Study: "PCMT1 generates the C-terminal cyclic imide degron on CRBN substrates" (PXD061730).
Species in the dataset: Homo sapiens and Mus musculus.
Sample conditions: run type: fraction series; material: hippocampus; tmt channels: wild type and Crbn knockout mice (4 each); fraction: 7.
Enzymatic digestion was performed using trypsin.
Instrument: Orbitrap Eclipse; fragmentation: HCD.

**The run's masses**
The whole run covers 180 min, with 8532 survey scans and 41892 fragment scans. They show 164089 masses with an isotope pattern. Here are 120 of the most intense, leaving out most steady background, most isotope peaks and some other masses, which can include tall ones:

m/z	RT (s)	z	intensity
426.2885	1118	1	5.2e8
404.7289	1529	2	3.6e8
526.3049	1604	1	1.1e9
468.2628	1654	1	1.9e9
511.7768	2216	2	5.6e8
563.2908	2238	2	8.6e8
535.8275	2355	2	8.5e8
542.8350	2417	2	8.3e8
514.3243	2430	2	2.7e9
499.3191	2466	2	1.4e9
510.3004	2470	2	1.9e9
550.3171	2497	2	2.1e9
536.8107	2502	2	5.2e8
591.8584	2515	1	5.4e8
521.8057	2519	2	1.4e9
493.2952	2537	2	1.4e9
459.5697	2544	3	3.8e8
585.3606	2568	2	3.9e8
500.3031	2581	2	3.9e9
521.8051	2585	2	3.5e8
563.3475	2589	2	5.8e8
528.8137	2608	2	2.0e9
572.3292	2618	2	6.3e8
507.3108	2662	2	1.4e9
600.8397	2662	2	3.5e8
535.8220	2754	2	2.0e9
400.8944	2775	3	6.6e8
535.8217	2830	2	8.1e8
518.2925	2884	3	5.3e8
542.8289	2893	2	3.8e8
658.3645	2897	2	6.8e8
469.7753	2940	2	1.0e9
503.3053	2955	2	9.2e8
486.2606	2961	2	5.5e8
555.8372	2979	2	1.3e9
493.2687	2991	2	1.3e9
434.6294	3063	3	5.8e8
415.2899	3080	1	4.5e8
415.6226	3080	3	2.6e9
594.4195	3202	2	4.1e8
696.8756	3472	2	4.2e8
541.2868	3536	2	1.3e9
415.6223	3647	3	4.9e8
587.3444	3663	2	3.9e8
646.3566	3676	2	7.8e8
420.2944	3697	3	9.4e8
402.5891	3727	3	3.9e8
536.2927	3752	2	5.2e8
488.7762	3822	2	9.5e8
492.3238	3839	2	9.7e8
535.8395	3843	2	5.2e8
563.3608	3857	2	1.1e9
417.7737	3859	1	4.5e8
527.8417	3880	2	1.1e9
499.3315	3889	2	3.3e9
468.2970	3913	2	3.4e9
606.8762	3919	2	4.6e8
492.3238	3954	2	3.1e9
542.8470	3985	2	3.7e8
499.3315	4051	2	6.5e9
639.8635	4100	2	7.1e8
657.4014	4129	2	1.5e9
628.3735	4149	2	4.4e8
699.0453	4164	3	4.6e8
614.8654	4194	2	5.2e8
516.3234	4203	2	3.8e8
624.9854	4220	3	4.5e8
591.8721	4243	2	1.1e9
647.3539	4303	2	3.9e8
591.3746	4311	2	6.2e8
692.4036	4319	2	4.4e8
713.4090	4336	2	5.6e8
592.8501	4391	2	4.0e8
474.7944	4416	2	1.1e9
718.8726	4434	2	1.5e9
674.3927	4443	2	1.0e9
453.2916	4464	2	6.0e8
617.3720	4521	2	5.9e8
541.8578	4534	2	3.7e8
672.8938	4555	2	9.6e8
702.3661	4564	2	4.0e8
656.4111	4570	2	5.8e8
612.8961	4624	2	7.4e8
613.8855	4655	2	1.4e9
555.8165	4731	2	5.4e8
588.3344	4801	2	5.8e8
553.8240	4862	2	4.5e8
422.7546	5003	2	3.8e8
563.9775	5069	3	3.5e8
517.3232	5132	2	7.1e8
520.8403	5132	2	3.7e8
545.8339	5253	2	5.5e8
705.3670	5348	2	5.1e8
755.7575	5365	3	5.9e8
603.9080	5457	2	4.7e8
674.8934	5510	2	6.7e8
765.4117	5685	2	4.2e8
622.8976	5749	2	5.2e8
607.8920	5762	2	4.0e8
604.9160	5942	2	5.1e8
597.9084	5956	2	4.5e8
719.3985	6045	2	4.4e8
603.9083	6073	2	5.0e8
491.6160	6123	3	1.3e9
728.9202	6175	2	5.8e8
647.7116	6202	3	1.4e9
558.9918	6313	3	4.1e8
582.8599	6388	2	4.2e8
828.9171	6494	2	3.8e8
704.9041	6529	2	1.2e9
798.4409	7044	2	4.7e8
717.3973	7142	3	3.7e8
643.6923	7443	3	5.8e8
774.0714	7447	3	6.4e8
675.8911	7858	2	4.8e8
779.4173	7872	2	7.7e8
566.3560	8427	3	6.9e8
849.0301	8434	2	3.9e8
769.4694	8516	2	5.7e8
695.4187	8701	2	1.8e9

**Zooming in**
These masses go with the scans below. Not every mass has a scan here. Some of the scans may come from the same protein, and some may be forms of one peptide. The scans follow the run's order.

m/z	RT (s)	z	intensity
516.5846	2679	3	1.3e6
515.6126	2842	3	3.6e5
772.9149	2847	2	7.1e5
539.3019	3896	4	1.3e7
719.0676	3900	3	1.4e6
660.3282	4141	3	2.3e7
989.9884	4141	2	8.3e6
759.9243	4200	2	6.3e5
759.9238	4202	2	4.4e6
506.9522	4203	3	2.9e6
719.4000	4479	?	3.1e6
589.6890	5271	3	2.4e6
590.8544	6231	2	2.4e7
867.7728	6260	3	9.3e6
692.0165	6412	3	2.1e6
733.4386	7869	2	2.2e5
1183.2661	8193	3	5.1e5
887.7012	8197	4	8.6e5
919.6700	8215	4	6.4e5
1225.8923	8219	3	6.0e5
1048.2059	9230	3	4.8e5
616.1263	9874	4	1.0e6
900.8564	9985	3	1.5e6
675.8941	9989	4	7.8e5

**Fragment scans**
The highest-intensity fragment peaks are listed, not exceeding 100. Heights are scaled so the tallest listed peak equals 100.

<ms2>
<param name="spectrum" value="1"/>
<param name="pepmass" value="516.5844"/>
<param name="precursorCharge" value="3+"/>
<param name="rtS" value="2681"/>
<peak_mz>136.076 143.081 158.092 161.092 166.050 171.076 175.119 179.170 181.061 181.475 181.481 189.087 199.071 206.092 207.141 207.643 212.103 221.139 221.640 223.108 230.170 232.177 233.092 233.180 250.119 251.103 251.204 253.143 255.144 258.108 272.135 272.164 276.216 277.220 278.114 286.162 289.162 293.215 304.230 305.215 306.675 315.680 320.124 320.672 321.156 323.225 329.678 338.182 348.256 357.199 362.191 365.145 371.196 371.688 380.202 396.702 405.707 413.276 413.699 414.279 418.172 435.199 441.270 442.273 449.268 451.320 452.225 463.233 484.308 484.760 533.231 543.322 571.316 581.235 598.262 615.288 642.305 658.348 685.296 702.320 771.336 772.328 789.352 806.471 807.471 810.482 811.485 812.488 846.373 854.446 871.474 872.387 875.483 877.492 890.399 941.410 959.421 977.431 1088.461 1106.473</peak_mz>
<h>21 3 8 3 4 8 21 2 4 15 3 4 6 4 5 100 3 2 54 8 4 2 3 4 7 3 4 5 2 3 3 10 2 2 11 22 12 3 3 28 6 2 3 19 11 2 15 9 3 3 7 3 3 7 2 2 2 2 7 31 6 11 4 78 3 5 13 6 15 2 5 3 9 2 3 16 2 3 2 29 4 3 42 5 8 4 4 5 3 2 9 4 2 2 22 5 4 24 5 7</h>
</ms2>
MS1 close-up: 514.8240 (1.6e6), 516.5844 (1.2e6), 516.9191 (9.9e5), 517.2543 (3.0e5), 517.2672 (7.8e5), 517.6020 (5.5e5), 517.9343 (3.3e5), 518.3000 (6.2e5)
Peptide candidates:
* [+304.2071]-HESTSSYNYR - 99%
Protein: Inositol 1,4,5-trisphosphate-gated calcium channel ITPR1 (Itpr1, P11881)
Fragment assignments: immonium Y = 136.076 | y1-NH3+ = 158.092 | int. ST-CO = 161.092 | int. ST-H2O = 171.076 | y1+ = 175.119 | int. ST = 189.087 | b1++ = 221.640 | int. SY-CO = 223.108 | int. SY-H2O = 233.092 | int. YN-CO = 250.119 | int. SY = 251.103 | int. YN = 278.114 | b2++ = 286.162 | intact tag = 305.215 | b3-H2O++ = 320.672 | y2-NH3+ = 321.156 | b3++ = 329.678 | y2+ = 338.182 | int. SYN = 365.145 | b4-H2O++ = 371.196 | b4++ = 380.202 | a1+ = 414.279 | y3-NH3+ = 435.199 | b1+ = 442.273 | y3+ = 452.225 | a2+ = 543.322 | b2+ = 571.316 | y4-NH3+ = 598.262 | y4+ = 615.288 | b3+ = 658.348 | y5-NH3+ = 685.296 | y5+ = 702.320 | y6-H2O+ = 771.336 | y6-NH3+ = 772.328 | y6+ = 789.352 | y7-H2O+ = 872.387 | y7+ = 890.399 | y8-H2O+ = 959.421 | y8+ = 977.431 | y9-H2O+ = 1088.461 | y9+ = 1106.473

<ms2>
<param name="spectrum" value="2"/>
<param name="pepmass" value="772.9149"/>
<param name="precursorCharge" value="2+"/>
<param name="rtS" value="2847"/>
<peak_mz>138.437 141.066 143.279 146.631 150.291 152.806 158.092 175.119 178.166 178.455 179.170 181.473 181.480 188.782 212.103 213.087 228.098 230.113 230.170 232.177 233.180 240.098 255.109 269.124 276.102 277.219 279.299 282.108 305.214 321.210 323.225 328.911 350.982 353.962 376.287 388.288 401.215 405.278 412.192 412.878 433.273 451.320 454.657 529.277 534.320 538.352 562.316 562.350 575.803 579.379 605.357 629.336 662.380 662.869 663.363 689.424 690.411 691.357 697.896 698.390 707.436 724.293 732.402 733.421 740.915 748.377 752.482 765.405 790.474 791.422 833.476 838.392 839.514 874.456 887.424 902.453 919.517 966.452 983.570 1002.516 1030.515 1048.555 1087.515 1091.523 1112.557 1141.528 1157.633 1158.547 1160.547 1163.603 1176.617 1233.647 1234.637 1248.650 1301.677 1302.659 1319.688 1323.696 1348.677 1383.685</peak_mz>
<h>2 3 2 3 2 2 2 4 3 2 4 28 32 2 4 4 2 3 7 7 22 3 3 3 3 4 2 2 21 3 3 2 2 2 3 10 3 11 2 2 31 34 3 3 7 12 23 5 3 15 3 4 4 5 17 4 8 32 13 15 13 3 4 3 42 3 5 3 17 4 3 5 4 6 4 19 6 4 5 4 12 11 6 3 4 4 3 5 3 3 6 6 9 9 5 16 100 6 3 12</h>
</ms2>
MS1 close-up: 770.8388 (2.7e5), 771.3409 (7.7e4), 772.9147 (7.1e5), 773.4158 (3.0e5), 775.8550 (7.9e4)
Peptide candidates:
* [+304.2071]-QEEM[+15.9949]QQK[+304.2071] - 98%
Protein: Rho guanine nucleotide exchange factor 33 (Arhgef33, Q8BW86)
Fragment assignments: intact tag = 305.214 | a1+ = 405.278 | b1+ = 433.273 | y1+ = 451.320 | a2+ = 534.320 | b2+ = 562.316 | y2-NH3+ = 562.350 | y2+ = 579.379 | a3+ = 663.363 | y3-H2O+ = 689.424 | y3-NH3+ = 690.411 | b3+ = 691.357 | y3+ = 707.436 | parent-CH4SO++ = 740.915 | y4-CH4SO+ = 790.474 | b4+ = 838.392 | b5-CH4SO+ = 902.453 | y5-CH4SO+ = 919.517 | b5+ = 966.452 | b6-CH4SO+ = 1030.515 | y6-CH4SO+ = 1048.555 | y6+ = 1112.557

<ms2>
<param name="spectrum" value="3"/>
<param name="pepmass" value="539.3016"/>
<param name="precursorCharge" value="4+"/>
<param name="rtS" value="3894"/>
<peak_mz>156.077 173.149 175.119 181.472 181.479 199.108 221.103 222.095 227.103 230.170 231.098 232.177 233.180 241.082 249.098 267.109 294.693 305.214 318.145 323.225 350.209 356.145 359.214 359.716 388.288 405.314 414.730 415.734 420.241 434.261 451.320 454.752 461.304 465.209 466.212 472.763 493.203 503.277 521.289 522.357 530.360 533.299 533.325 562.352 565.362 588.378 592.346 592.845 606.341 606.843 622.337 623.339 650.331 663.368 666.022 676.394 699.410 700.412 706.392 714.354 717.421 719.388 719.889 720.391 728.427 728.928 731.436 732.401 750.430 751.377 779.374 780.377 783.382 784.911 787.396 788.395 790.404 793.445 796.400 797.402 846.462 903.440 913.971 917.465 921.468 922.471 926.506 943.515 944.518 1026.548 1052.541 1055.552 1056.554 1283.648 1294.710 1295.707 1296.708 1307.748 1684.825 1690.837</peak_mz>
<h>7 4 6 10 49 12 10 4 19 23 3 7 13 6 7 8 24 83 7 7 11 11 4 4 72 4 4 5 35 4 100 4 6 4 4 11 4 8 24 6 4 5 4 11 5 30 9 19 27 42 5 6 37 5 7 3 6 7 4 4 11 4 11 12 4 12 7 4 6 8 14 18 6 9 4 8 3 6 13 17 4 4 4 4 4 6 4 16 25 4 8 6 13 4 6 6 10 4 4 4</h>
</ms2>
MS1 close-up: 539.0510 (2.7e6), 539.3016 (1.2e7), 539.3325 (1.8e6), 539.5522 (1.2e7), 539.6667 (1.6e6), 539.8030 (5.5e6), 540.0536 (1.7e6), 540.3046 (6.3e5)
Peptide candidates:
* [+304.2071]-DTEEK[+304.2071]PEEHK[+304.2071] - 99%
Protein: Centriole, cilia and spindle-associated protein (Ccsap, Q8QZT2)
Fragment assignments: y2++ = 294.693 | intact tag = 305.214 | y3-H2O++ = 350.209 | int. PEE = 356.145 | y3++ = 359.214 | y4-H2O++ = 414.730 | b1+ = 420.241 | y1+ = 451.320 | int. PEEH = 493.203 | b2-H2O+ = 503.277 | b2+ = 521.289 | y2+ = 588.378 | b5++ = 606.341 | a3+ = 622.337 | b3+ = 650.331 | y3-H2O+ = 699.410 | y3+ = 717.421 | b7++ = 719.388 | a4+ = 751.377 | b4+ = 779.374 | y4+ = 846.462 | y5+ = 943.515

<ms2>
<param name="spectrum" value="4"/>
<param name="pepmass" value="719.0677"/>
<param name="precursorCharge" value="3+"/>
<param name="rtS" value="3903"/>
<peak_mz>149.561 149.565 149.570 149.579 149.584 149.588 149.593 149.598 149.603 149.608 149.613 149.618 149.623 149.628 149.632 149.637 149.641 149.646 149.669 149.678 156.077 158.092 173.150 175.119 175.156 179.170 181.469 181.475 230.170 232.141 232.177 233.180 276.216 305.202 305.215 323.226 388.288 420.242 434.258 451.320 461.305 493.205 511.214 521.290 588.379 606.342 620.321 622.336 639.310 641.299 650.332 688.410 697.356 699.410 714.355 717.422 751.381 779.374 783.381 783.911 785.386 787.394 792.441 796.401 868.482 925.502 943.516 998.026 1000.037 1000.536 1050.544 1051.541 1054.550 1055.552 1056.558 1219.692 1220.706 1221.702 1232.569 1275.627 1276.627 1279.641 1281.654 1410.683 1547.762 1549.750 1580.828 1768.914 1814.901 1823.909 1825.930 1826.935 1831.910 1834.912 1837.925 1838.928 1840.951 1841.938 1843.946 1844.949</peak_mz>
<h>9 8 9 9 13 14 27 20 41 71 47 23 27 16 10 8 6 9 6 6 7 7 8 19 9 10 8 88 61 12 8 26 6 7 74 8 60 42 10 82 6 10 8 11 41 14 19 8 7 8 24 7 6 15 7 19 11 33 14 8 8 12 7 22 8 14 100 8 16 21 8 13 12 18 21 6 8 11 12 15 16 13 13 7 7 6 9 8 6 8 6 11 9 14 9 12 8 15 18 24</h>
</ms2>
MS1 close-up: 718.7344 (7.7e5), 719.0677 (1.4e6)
Peptide candidates:
* [+304.2071]-DTEEK[+304.2071]PEEHK[+304.2071] with an M+1 precursor - 99%
Protein: Centriole, cilia and spindle-associated protein (Ccsap, Q8QZT2)
Fragment assignments: intact tag = 305.215 | b1+ = 420.242 | y1+ = 451.320 | int. PEEH = 493.205 | b2+ = 521.290 | y2+ = 588.379 | b5++ = 606.342 | a3+ = 622.336 | b3+ = 650.332 | y6++ = 688.410 | y3-H2O+ = 699.410 | y3+ = 717.422 | a4+ = 751.381 | b4+ = 779.374 | b8++ = 783.911 | int. TEEK[+304.2071] = 792.441 | y5-H2O+ = 925.502 | y5+ = 943.516

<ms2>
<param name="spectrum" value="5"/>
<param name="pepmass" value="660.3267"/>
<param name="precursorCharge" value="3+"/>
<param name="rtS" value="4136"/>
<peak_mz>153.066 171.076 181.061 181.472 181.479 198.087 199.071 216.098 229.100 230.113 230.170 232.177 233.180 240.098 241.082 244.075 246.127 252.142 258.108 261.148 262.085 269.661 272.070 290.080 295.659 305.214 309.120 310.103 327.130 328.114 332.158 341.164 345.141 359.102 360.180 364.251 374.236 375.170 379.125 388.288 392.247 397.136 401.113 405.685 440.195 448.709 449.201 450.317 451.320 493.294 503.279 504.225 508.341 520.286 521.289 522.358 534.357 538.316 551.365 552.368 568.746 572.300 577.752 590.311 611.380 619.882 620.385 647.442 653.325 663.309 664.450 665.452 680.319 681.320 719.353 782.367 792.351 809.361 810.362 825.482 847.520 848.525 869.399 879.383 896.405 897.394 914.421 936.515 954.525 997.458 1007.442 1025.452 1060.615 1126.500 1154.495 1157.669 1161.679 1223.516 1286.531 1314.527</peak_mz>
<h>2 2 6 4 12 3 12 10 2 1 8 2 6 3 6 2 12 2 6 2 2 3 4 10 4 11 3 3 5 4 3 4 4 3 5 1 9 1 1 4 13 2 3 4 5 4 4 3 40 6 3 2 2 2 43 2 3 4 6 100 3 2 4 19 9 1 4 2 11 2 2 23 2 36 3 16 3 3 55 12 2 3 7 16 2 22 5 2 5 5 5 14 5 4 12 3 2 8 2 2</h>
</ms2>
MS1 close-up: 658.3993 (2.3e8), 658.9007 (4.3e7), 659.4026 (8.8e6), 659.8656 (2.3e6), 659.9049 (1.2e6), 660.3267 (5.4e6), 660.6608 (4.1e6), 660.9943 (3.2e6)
Peptide candidates:
* [+304.2071]-SEC[+57.0215]ESQEC[+57.0215]ITK[+304.2071] - 99%
Protein: LanC-like protein 2 (Lancl2, Q9JJK2)
Fragment assignments: int. SQ-H2O = 198.087 | int. SQ = 216.098 | int. QE-CO = 230.113 | int. QE-H2O = 240.098 | int. QE = 258.108 | int. EC[+57.0215]-CO = 262.085 | int. EC[+57.0215]-H2O = 272.070 | int. EC[+57.0215] = 290.080 | intact tag = 305.214 | int. ESQ-H2O = 327.130 | int. ESQ = 345.141 | a1+ = 364.251 | int. C[+57.0215]IT = 375.170 | b1+ = 392.247 | y1+ = 451.320 | a2+ = 493.294 | b2-H2O+ = 503.279 | b2+ = 521.289 | y2-H2O+ = 534.357 | y2+ = 552.368 | y3-H2O+ = 647.442 | a3+ = 653.325 | b3-H2O+ = 663.309 | y3+ = 665.452 | b3+ = 681.320 | a4+ = 782.367 | b4-H2O+ = 792.351 | b4+ = 810.362 | y4+ = 825.482 | a5+ = 869.399 | b5-H2O+ = 879.383 | b5+ = 897.394 | y5-H2O+ = 936.515 | y5+ = 954.525 | a6+ = 997.458 | b6-H2O+ = 1007.442 | b6+ = 1025.452 | a7+ = 1126.500 | b7+ = 1154.495 | a8+ = 1286.531 | b8+ = 1314.527

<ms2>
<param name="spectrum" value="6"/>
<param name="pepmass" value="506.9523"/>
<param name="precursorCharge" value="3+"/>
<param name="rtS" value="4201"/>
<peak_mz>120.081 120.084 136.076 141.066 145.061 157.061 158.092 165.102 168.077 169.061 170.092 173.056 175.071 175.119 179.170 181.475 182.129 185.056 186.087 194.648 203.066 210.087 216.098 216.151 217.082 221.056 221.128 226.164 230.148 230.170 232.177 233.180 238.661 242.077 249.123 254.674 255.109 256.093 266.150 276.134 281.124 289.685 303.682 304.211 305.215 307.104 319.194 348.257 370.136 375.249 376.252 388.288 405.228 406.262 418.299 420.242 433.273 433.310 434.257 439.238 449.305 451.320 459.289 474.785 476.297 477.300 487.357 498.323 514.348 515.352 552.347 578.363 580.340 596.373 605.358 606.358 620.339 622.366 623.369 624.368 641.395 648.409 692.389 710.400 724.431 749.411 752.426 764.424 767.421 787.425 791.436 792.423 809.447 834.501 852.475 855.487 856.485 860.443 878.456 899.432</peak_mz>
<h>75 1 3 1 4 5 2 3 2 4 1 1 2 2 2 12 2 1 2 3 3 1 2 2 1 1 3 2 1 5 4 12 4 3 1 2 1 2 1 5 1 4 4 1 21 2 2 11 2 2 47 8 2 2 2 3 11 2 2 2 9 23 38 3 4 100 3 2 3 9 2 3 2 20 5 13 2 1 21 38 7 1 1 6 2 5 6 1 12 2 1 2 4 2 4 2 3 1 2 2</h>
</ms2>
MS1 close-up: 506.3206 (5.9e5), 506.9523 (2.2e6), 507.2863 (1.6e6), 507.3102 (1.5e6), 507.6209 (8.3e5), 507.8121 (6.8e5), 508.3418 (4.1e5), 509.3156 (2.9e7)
Peptide candidates:
* [+304.2071]-ATFQGSDGK[+304.2071] - 99%
Protein: Rho guanine nucleotide exchange factor 33 (Arhgef33, Q8BW86)
Fragment assignments: immonium F = 120.081 | int. GS = 145.061 | int. QG-CO = 158.092 | int. DG = 173.056 | int. SD-CO = 175.071 | int. SD-H2O = 185.056 | int. QG = 186.087 | int. SD = 203.066 | int. TF-CO = 221.128 | y1++ = 226.164 | int. TF = 249.123 | y2++ = 254.674 | int. FQ = 276.134 | intact tag = 305.215 | a1+ = 348.257 | b1+ = 376.252 | y1-H2O+ = 433.310 | y6-H2O++ = 439.238 | a2+ = 449.305 | y1+ = 451.320 | b2-H2O+ = 459.289 | b2+ = 477.300 | a3+ = 596.373 | y3-H2O+ = 605.358 | b3-H2O+ = 606.358 | y3+ = 623.369 | b3+ = 624.368 | y4-H2O+ = 692.389 | y4+ = 710.400 | a4+ = 724.431 | y5-H2O+ = 749.411 | b4+ = 752.426 | y5+ = 767.421 | b5-H2O+ = 791.436 | b5-NH3+ = 792.423 | b5+ = 809.447

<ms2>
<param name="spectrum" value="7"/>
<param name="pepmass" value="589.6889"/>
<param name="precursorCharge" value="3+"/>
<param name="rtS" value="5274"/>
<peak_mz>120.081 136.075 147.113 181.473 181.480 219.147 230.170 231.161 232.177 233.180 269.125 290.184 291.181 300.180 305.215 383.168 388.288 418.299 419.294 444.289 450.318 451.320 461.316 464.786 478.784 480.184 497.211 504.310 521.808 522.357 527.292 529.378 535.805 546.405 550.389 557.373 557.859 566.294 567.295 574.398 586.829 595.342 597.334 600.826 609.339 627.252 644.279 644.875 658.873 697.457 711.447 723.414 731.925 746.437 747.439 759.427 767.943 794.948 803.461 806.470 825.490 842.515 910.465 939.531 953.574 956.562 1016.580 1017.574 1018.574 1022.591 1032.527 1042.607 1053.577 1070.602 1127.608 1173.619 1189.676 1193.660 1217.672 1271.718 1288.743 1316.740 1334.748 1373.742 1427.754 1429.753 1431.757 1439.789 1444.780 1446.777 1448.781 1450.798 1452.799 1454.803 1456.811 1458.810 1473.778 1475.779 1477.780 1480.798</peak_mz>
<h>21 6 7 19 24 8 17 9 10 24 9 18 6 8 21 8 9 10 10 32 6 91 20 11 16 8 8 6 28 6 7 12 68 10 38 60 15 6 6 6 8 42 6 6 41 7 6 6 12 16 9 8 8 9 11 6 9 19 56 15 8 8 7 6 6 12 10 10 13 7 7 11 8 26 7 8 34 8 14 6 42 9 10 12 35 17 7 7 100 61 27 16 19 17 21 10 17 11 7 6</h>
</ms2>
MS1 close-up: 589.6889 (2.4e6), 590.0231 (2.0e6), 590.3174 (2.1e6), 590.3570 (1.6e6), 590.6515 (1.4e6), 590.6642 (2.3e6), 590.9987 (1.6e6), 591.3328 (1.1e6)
Peptide candidates:
* [+304.2071]-RIPGNNNFVK[+304.2071] - 99%
Protein: Glycerol kinase (Gk, Q64516) (or a close relative)
Fragment assignments: immonium F = 120.081 | b1++ = 231.161 | int. PGN = 269.125 | intact tag = 305.215 | int. PGNN = 383.168 | y1+ = 451.320 | b1+ = 461.316 | b6++ = 478.784 | int. PGNNN = 497.211 | b7-NH3++ = 527.292 | b7++ = 535.805 | a2+ = 546.405 | y2+ = 550.389 | b2-NH3+ = 557.373 | b2+ = 574.398 | y8++ = 597.334 | b8-NH3++ = 600.826 | b8++ = 609.339 | int. PGNNNF = 644.279 | b9++ = 658.873 | y3+ = 697.457 | b4-NH3+ = 711.447 | b5-NH3+ = 825.490 | b5+ = 842.515 | b6-NH3+ = 939.531 | b6+ = 956.562 | a7+ = 1042.607 | b7-NH3+ = 1053.577 | b7+ = 1070.602 | a8+ = 1189.676 | y8+ = 1193.660 | b8+ = 1217.672 | a9+ = 1288.743 | b9+ = 1316.740

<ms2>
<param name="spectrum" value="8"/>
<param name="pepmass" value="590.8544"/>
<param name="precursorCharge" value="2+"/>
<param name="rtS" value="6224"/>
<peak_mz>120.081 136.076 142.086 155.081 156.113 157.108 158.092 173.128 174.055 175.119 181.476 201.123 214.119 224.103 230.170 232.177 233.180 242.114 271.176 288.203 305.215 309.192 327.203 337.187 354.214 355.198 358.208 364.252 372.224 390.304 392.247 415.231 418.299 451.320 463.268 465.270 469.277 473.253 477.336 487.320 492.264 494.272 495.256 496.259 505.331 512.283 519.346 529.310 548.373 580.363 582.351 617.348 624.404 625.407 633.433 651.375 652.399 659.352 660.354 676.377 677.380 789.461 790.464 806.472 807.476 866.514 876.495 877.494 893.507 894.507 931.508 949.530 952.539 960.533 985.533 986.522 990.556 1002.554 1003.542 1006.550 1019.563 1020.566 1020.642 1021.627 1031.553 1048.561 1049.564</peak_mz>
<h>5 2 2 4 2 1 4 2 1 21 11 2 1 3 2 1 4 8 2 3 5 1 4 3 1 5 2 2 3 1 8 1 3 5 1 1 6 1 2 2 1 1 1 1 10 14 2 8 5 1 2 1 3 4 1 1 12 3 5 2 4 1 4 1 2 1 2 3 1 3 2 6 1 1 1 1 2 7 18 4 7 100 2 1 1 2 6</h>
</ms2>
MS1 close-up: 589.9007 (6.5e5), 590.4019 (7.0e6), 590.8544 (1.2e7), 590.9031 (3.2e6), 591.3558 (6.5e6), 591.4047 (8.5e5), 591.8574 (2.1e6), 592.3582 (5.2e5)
Peptide candidates:
* [+304.2071]-SLFPGSLR - 99%
Protein: Rho guanine nucleotide exchange factor 33 (Arhgef33, Q8BW86)
Fragment assignments: immonium F = 120.081 | y1-H2O+ = 157.108 | y1-NH3+ = 158.092 | y1+ = 175.119 | int. PGS-H2O = 224.103 | int. PGS = 242.114 | y2-NH3+ = 271.176 | y2+ = 288.203 | intact tag = 305.215 | int. PGSL = 355.198 | y3-NH3+ = 358.208 | a1+ = 364.252 | b1+ = 392.247 | y4-NH3+ = 415.231 | a2+ = 477.336 | b2-H2O+ = 487.320 | b2+ = 505.331 | y5-NH3+ = 512.283 | y5+ = 529.310 | a3+ = 624.404 | b3+ = 652.399 | y6-NH3+ = 659.352 | y6+ = 676.377 | y7+ = 789.461 | b5+ = 806.472 | b6+ = 893.507

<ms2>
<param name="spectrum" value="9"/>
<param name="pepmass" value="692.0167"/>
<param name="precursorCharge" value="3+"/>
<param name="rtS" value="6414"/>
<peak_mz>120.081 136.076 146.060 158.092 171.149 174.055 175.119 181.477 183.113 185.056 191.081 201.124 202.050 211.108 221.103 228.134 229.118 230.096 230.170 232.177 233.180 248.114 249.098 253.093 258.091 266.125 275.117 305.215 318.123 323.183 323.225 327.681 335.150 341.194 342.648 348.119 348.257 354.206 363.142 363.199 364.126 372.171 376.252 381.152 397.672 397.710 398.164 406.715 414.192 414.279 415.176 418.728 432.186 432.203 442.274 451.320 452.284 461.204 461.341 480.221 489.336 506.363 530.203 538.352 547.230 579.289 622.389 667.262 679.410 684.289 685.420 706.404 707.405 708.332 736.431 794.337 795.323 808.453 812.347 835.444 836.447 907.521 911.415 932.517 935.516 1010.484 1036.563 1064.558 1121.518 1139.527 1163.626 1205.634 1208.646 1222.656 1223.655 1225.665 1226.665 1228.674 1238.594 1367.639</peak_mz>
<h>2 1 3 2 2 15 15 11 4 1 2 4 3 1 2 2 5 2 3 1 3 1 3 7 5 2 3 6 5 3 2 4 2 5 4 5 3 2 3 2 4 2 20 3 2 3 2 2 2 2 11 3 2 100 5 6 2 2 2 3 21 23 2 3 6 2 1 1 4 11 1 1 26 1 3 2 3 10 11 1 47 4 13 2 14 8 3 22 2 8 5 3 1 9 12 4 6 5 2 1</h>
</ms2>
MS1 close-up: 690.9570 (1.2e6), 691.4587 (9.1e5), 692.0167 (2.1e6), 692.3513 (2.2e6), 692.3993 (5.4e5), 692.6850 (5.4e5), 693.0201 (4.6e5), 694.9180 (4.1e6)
Peptide candidates:
* [+304.2071]-ALW[+31.9898]EVEVVQHDPC[+57.0215]R - 90%
Protein: Inositol 1,4,5-trisphosphate-gated calcium channel ITPR1 (Itpr1, P11881)
Fragment assignments: y1-NH3+ = 158.092 | y1+ = 175.119 | int. EV-CO = 201.124 | int. EV-H2O = 211.108 | int. VQ = 228.134 | int. EV = 229.118 | int. PC[+57.0215]-CO = 230.096 | int. HD = 253.093 | int. PC[+57.0215] = 258.091 | int. QH = 266.125 | intact tag = 305.215 | y2-NH3+ = 318.123 | y2+ = 335.150 | y5++ = 342.648 | int. W[+31.9898]E = 348.119 | a1+ = 348.257 | b1+ = 376.252 | int. QHD = 381.152 | y6-H2O++ = 397.672 | y6-NH3++ = 398.164 | y3-H2O+ = 414.192 | y3-NH3+ = 415.176 | y3+ = 432.203 | int. LW[+31.9898]E = 461.204 | a2+ = 461.341 | int. VQHD = 480.221 | b2+ = 489.336 | y4-NH3+ = 530.203 | y4+ = 547.230 | y5-NH3+ = 667.262 | a3+ = 679.410 | y5+ = 684.289 | b3+ = 707.405 | y6-H2O+ = 794.337 | y6-NH3+ = 795.323 | a4+ = 808.453 | y6+ = 812.347 | b4+ = 836.447 | a5+ = 907.521 | y7+ = 911.415 | b5+ = 935.516 | y8+ = 1010.484 | a6+ = 1036.563 | b6+ = 1064.558 | y9-H2O+ = 1121.518 | y9+ = 1139.527 | b7+ = 1163.626 | y10+ = 1238.594 | y11+ = 1367.639

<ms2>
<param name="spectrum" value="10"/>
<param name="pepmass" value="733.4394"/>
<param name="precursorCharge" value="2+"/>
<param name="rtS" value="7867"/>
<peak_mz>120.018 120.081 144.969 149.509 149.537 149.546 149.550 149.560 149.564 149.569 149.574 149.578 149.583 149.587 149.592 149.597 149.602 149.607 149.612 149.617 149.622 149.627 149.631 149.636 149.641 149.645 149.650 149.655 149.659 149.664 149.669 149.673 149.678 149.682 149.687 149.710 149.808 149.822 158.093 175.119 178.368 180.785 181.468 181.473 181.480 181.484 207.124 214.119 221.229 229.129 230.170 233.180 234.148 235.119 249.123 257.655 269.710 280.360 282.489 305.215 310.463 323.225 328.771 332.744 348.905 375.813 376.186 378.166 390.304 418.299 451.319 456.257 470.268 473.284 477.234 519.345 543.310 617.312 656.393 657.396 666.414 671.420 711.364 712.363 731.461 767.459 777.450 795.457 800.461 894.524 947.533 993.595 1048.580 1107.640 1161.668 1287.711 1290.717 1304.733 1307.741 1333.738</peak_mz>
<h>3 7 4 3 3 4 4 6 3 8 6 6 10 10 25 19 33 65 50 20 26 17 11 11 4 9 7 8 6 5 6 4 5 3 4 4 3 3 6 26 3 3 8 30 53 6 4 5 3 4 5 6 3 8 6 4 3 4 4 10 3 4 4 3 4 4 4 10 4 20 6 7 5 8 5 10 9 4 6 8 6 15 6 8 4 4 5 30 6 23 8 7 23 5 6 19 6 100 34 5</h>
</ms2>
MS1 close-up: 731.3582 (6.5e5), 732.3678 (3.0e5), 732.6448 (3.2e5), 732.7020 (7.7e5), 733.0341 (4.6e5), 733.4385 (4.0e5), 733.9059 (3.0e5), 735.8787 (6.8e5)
Peptide candidates:
* [+304.2071]-LTFEVVNLAR - 99%
Protein: Inositol 1,4,5-trisphosphate-gated calcium channel ITPR1 (Itpr1, P11881)
Fragment assignments: immonium F = 120.081 | y1-NH3+ = 158.093 | y1+ = 175.119 | y2-NH3+ = 229.129 | intact tag = 305.215 | int. FEV = 376.186 | int. TFE = 378.166 | a1+ = 390.304 | b1+ = 418.299 | y4-NH3+ = 456.257 | y4+ = 473.284 | int. TFEV = 477.234 | b2+ = 519.345 | b3+ = 666.414 | y6+ = 671.420 | a4+ = 767.459 | b4-H2O+ = 777.450 | b4+ = 795.457 | y7+ = 800.461 | b5+ = 894.524 | y8+ = 947.533 | b6+ = 993.595 | y9+ = 1048.580 | b7+ = 1107.640

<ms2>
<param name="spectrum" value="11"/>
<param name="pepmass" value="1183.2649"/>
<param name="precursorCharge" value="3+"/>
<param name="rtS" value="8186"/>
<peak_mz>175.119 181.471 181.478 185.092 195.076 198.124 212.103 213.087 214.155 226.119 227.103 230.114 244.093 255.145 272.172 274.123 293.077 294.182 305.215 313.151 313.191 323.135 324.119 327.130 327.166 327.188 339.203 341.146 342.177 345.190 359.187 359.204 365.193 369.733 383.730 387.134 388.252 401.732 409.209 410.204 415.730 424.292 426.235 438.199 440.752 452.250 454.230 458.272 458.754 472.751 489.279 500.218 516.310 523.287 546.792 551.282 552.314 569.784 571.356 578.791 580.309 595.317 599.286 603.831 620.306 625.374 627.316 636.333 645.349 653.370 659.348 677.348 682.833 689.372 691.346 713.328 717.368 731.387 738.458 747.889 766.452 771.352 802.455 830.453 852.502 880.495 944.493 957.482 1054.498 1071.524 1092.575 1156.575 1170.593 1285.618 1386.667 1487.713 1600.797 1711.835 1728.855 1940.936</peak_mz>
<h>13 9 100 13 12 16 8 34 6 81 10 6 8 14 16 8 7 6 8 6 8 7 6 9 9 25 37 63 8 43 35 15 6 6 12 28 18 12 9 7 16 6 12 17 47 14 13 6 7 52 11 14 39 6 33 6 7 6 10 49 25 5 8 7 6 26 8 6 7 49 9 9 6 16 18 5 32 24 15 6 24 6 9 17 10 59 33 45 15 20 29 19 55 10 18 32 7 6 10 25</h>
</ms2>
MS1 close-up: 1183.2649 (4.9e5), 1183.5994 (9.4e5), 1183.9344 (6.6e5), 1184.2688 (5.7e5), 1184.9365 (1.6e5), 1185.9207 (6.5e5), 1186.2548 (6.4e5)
Peptide candidates:
* [+304.2071]-M[+15.9949]QHLNPDPQLIPDQITTDVNPEC[+57.0215]LVSPR - 99%
Protein: Fermitin family homolog 2 (Fermt2, Q8CIB5)
Fragment assignments: y1+ = 175.119 | y2-NH3+ = 255.145 | y2+ = 272.172 | intact tag = 305.215 | int. NPD = 327.130 | int. PQL = 339.203 | int. DPQ = 341.146 | y3-NH3+ = 342.177 | b3++ = 359.187 | y3+ = 359.204 | int. HLN = 365.193 | int. PEC[+57.0215] = 387.134 | b4++ = 415.730 | int. PDPQ = 438.199 | b1+ = 452.250 | int. DPQL = 454.230 | y4+ = 458.272 | b5++ = 472.751 | int. PEC[+57.0215]L = 500.218 | b2-CH4SO+ = 516.310 | int. PDPQL = 551.282 | a2+ = 552.314 | b7-H2O++ = 569.784 | y5+ = 571.356 | b7++ = 578.791 | b2+ = 580.309 | int. PEC[+57.0215]LV = 599.286 | b8++ = 627.316 | b3-CH4SO+ = 653.370 | b9-NH3++ = 682.833 | a3+ = 689.372 | b9++ = 691.346 | b3+ = 717.368 | y6+ = 731.387 | b10++ = 747.889 | b4-CH4SO+ = 766.452 | a4+ = 802.455 | b4+ = 830.453 | b5-CH4SO+ = 880.495 | b5+ = 944.493 | y8+ = 957.482 | y9-NH3+ = 1054.498 | y9+ = 1071.524 | b7-CH4SO+ = 1092.575 | b7+ = 1156.575 | y10+ = 1170.593 | y11+ = 1285.618 | y12+ = 1386.667 | y13+ = 1487.713 | y14+ = 1600.797 | y15-NH3+ = 1711.835 | y15+ = 1728.855 | y17+ = 1940.936

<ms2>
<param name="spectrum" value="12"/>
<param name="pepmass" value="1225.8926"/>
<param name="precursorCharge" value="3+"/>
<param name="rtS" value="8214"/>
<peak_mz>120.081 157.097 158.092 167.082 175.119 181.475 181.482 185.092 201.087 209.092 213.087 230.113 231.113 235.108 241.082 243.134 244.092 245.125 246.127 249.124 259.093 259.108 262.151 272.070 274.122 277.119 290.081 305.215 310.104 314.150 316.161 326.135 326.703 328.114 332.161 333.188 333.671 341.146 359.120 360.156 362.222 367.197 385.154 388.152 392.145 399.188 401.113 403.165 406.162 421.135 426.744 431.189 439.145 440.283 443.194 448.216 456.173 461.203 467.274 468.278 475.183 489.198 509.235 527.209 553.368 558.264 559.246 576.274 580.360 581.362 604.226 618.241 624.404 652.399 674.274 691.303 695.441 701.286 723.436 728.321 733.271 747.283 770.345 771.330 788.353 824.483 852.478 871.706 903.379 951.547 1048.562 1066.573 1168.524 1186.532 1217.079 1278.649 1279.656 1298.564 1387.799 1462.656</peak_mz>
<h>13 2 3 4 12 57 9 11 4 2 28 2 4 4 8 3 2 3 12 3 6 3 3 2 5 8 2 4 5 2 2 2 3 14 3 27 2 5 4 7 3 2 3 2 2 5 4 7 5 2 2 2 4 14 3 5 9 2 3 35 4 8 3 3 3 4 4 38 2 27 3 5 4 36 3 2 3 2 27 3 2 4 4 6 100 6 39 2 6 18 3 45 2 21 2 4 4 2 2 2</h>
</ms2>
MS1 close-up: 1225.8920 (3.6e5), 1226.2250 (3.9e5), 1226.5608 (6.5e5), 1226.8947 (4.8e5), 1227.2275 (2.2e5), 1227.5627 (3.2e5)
Peptide candidates:
* [+304.2071]-YLAAEVDPDFEEEC[+57.0215]LEFQPSVDPDQDASR - 99%
Protein: Inositol 1,4,5-trisphosphate-gated calcium channel ITPR1 (Itpr1, P11881)
Fragment assignments: immonium F = 120.081 | int. PS-CO = 157.097 | y1-NH3+ = 158.092 | int. PS-H2O = 167.082 | y1+ = 175.119 | int. PS = 185.092 | int. AE = 201.087 | int. DP = 213.087 | int. EE-H2O = 241.082 | int. LE = 243.134 | int. DQ = 244.092 | y2-NH3+ = 245.125 | int. C[+57.0215]L-CO = 246.127 | int. FE-CO = 249.124 | int. EE = 259.093 | int. FE-H2O = 259.108 | y2+ = 262.151 | int. EC[+57.0215]-H2O = 272.070 | int. C[+57.0215]L = 274.122 | int. FE = 277.119 | int. EC[+57.0215] = 290.081 | intact tag = 305.215 | y3-NH3+ = 316.161 | int. DPD = 328.114 | y3+ = 333.188 | int. PDQ = 341.146 | int. DQD = 359.120 | int. PDF = 360.156 | int. EC[+57.0215]L-H2O = 385.154 | int. FEE-H2O = 388.152 | int. DFE = 392.145 | int. PSVD = 399.188 | int. EC[+57.0215]L = 403.165 | int. FEE = 406.162 | y4-NH3+ = 431.189 | a1+ = 440.283 | y4+ = 448.216 | int. DPDQ = 456.173 | b1+ = 468.278 | int. DPDF = 475.183 | int. PDFE = 489.198 | int. PDQDA = 527.209 | a2+ = 553.368 | y5-H2O+ = 558.264 | y5-NH3+ = 559.246 | y5+ = 576.274 | b2+ = 581.362 | int. PDFEE = 618.241 | a3+ = 624.404 | b3+ = 652.399 | y6-NH3+ = 674.274 | y6+ = 691.303 | a4+ = 695.441 | b4+ = 723.436 | int. PDFEEE = 747.283 | y7-H2O+ = 770.345 | y7-NH3+ = 771.330 | y7+ = 788.353 | a5+ = 824.483 | b5+ = 852.478 | y8+ = 903.379 | b6+ = 951.547 | b7-H2O+ = 1048.562 | b7+ = 1066.573 | y11-H2O+ = 1168.524 | y11+ = 1186.532 | b9+ = 1278.649 | b9+ isotope = 1279.656

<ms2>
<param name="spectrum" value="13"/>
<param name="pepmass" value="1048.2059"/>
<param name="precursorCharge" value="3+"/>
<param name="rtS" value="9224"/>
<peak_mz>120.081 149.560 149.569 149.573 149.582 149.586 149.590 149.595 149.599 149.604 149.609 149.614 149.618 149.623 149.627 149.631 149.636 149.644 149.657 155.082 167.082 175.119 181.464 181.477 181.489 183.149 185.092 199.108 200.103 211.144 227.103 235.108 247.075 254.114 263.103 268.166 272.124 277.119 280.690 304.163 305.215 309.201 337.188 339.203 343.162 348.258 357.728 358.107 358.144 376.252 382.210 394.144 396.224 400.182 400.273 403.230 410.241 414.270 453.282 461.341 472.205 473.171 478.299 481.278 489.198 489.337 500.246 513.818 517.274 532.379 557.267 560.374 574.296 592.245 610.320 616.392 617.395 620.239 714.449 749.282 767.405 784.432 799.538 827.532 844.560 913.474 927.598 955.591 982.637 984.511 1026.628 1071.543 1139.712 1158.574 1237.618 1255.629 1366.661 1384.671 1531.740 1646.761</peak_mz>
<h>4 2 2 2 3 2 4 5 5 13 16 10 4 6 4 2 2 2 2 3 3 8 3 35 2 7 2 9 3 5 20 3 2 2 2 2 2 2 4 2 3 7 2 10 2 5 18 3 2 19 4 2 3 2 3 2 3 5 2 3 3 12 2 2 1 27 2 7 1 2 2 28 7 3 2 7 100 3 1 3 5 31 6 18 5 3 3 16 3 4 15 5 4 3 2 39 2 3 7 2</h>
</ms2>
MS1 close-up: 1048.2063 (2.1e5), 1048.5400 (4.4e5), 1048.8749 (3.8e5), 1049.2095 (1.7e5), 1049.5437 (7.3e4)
Peptide candidates:
* [+304.2071]-ALAGPLQAIPEMDFEPSSAEPLGNVER - 99%
Protein: Rho guanine nucleotide exchange factor 33 (Arhgef33, Q8BW86)
Fragment assignments: immonium F = 120.081 | int. GP = 155.082 | int. PS-H2O = 167.082 | y1+ = 175.119 | int. PL-CO = 183.149 | int. PS = 185.092 | int. PE-CO = 199.108 | int. QA = 200.103 | int. PL = 211.144 | int. PE = 227.103 | int. DF-CO = 235.108 | int. MD = 247.075 | int. PSS-H2O = 254.114 | int. DF = 263.103 | int. GPL = 268.166 | int. PSS = 272.124 | int. FE = 277.119 | y2+ = 304.163 | intact tag = 305.215 | int. PLQ = 339.203 | int. NVE = 343.162 | a1+ = 348.258 | int. PEM = 358.144 | b1+ = 376.252 | int. PLGN = 382.210 | int. MDF = 394.144 | int. GPLQ = 396.224 | int. GNVE = 400.182 | y3+ = 403.230 | int. PLQA = 410.241 | a2+ = 461.341 | int. PSSAE = 472.205 | int. PEMD = 473.171 | int. PLGNV = 481.278 | int. DFEP = 489.198 | b2+ = 489.337 | y4-NH3+ = 500.246 | y4+ = 517.274 | a3+ = 532.379 | y5-NH3+ = 557.267 | b3+ = 560.374 | y5+ = 574.296 | int. PLGNVE = 610.320 | b4+ = 617.395 | int. PEMDF = 620.239 | b5+ = 714.449 | int. PEMDFE = 749.282 | y7-NH3+ = 767.405 | y7+ = 784.432 | a6+ = 799.538 | b6+ = 827.532 | y8+ = 913.474 | a7+ = 927.598 | b7+ = 955.591 | y9+ = 984.511 | b8+ = 1026.628 | y10+ = 1071.543 | b9+ = 1139.712 | y11+ = 1158.574 | y12-H2O+ = 1237.618 | y12+ = 1255.629 | y13-H2O+ = 1366.661 | y13+ = 1384.671 | y14+ = 1531.740 | y15+ = 1646.761

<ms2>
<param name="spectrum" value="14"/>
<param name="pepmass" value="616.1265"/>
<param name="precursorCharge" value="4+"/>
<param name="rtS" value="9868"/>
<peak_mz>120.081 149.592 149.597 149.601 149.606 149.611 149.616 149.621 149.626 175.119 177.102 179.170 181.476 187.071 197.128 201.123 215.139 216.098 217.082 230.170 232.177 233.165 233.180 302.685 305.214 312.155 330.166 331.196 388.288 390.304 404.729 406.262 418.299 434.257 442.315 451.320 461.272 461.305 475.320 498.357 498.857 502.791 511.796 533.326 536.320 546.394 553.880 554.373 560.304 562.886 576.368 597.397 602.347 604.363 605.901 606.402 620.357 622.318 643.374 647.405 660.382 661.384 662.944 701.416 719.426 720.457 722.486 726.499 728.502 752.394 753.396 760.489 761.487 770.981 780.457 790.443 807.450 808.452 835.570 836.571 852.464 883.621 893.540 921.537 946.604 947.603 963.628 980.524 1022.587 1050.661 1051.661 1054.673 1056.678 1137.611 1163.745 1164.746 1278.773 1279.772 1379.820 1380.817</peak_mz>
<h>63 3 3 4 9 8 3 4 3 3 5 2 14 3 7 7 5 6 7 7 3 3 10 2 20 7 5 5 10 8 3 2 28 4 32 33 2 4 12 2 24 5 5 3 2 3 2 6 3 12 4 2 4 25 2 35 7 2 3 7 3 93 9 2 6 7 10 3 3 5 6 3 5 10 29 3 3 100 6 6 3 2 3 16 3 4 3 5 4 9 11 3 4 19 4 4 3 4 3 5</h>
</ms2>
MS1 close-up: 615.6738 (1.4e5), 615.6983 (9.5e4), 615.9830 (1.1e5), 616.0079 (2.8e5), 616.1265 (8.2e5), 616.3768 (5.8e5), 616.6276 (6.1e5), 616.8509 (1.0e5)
Peptide candidates:
* [+304.2071]-IGEGFLTDLSQLK[+304.2071]K[+304.2071] - 99%
Protein: Glycogen phosphorylase, brain form (Pygb, Q8CI94)
Fragment assignments: immonium F = 120.081 | int. GE = 187.071 | int. LT-H2O = 197.128 | int. LS = 201.123 | int. LT = 215.139 | int. SQ = 216.098 | int. TD = 217.082 | intact tag = 305.214 | int. LTD-H2O = 312.155 | int. LTD = 330.166 | a1+ = 390.304 | b1+ = 418.299 | y2++ = 442.315 | y1+ = 451.320 | b2+ = 475.320 | y3++ = 498.857 | int. LK[+304.2071] = 546.394 | y4-NH3++ = 554.373 | y4++ = 562.886 | a3+ = 576.368 | y5-H2O++ = 597.397 | b3+ = 604.363 | y5++ = 606.402 | b4-H2O+ = 643.374 | b4+ = 661.384 | y6++ = 662.944 | y7++ = 720.457 | int. SQLK[+304.2071] = 761.487 | y8++ = 770.981 | a5+ = 780.457 | b5-H2O+ = 790.443 | b5+ = 808.452 | y2+ = 883.621 | a6+ = 893.540 | b6+ = 921.537 | b7+ = 1022.587 | b8+ = 1137.611

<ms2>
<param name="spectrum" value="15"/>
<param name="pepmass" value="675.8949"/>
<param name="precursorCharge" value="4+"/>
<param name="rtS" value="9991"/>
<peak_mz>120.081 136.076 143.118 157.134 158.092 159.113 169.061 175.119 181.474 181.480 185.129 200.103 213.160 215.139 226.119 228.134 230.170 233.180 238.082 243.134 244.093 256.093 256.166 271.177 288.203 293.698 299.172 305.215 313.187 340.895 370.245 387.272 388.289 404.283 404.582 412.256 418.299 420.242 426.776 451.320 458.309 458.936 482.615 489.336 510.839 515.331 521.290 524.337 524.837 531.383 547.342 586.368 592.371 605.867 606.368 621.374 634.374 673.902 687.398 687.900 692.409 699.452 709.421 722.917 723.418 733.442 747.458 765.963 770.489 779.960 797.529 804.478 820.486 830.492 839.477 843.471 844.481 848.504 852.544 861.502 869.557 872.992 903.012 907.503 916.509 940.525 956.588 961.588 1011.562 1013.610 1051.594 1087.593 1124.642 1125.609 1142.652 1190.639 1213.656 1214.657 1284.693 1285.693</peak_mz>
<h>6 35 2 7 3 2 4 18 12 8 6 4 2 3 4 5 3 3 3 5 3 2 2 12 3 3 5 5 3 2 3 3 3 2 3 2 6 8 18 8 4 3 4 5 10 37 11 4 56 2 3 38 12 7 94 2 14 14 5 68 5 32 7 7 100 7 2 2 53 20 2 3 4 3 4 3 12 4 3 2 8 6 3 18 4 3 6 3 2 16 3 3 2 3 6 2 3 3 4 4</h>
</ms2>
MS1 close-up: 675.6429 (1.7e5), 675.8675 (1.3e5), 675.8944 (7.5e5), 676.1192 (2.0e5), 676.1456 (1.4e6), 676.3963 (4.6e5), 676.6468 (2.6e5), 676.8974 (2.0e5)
Peptide candidates:
* [+304.2071]-DK[+304.2071]PVYYALEGSVAIAGAVIR - 99%
Protein: Glycerol kinase (Gk, Q64516) (or a close relative)
Fragment assignments: immonium Y = 136.076 | int. AL-CO = 157.134 | y1-NH3+ = 158.092 | y1+ = 175.119 | int. AL = 185.129 | int. AGA = 200.103 | int. VI = 213.160 | int. LE-CO = 215.139 | int. GAV = 228.134 | int. LE = 243.134 | int. AIA = 256.166 | y2-NH3+ = 271.177 | y2+ = 288.203 | int. AGAV = 299.172 | intact tag = 305.215 | int. AIAG = 313.187 | y3-NH3+ = 370.245 | y3+ = 387.272 | b1+ = 420.242 | b2++ = 426.776 | y4+ = 458.309 | y5+ = 515.331 | b4++ = 524.837 | y6+ = 586.368 | b5++ = 606.368 | b6++ = 687.900 | y7+ = 699.452 | b7++ = 723.418 | y8+ = 770.489 | b8++ = 779.960 | b9++ = 844.481 | b2+ = 852.544 | y9+ = 869.557 | b10++ = 872.992 | b11-H2O++ = 907.503 | b11++ = 916.509 | y10+ = 956.588 | y11+ = 1013.610 | y12-H2O+ = 1124.642 | y12+ = 1142.652

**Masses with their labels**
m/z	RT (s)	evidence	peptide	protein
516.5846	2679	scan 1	[+304.2071]-HESTSSYNYR	Itpr1
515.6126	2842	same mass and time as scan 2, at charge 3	[+304.2071]-QEEM[+15.9949]QQK[+304.2071]	Arhgef33
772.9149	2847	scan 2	[+304.2071]-QEEM[+15.9949]QQK[+304.2071]	Arhgef33
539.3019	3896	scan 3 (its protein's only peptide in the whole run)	[+304.2071]-DTEEK[+304.2071]PEEHK[+304.2071]	Ccsap (rests on one peptide)
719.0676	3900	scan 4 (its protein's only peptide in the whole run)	[+304.2071]-DTEEK[+304.2071]PEEHK[+304.2071] with an M+1 precursor	Ccsap (rests on one peptide)
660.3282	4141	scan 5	[+304.2071]-SEC[+57.0215]ESQEC[+57.0215]ITK[+304.2071]	Lancl2
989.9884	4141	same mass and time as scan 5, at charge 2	[+304.2071]-SEC[+57.0215]ESQEC[+57.0215]ITK[+304.2071]	Lancl2
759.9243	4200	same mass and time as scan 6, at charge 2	[+304.2071]-ATFQGSDGK[+304.2071]	Arhgef33
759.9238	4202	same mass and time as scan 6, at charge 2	[+304.2071]-ATFQGSDGK[+304.2071]	Arhgef33
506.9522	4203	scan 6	[+304.2071]-ATFQGSDGK[+304.2071]	Arhgef33
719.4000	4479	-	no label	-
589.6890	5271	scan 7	[+304.2071]-RIPGNNNFVK[+304.2071]	Gk (or a close relative)
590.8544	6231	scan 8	[+304.2071]-SLFPGSLR	Arhgef33
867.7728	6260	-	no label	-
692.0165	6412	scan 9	[+304.2071]-ALW[+31.9898]EVEVVQHDPC[+57.0215]R	Itpr1
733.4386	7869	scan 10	[+304.2071]-LTFEVVNLAR	Itpr1
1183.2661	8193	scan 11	[+304.2071]-M[+15.9949]QHLNPDPQLIPDQITTDVNPEC[+57.0215]LVSPR	Fermt2
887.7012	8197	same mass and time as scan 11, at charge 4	[+304.2071]-M[+15.9949]QHLNPDPQLIPDQITTDVNPEC[+57.0215]LVSPR	Fermt2
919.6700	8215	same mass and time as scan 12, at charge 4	[+304.2071]-YLAAEVDPDFEEEC[+57.0215]LEFQPSVDPDQDASR	Itpr1
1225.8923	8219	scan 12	[+304.2071]-YLAAEVDPDFEEEC[+57.0215]LEFQPSVDPDQDASR	Itpr1
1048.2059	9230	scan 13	[+304.2071]-ALAGPLQAIPEMDFEPSSAEPLGNVER	Arhgef33
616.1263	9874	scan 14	[+304.2071]-IGEGFLTDLSQLK[+304.2071]K[+304.2071]	Pygb
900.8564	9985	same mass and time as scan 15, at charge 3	[+304.2071]-DK[+304.2071]PVYYALEGSVAIAGAVIR	Gk (or a close relative)
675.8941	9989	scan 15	[+304.2071]-DK[+304.2071]PVYYALEGSVAIAGAVIR	Gk (or a close relative)

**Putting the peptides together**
- Scans 1, 9, 10 and 12: 4 peptides of Inositol 1,4,5-trisphosphate-gated calcium channel ITPR1 (Itpr1, P11881). These scans cover residues 280-293, 313-341, 862-871 and 1165-1174 of its 2749 residues.
- Scans 2, 6, 8 and 13: 4 peptides of Rho guanine nucleotide exchange factor 33 (Arhgef33, Q8BW86). These scans cover residues 97-103, 300-308, 315-322 and 575-601 of its 850 residues.
- Scans 7 and 15: 2 peptides of Glycerol kinase (Gk, Q64516). These scans cover residues 129-138 and 317-336 of its 559 residues. Each could also come from a close relative.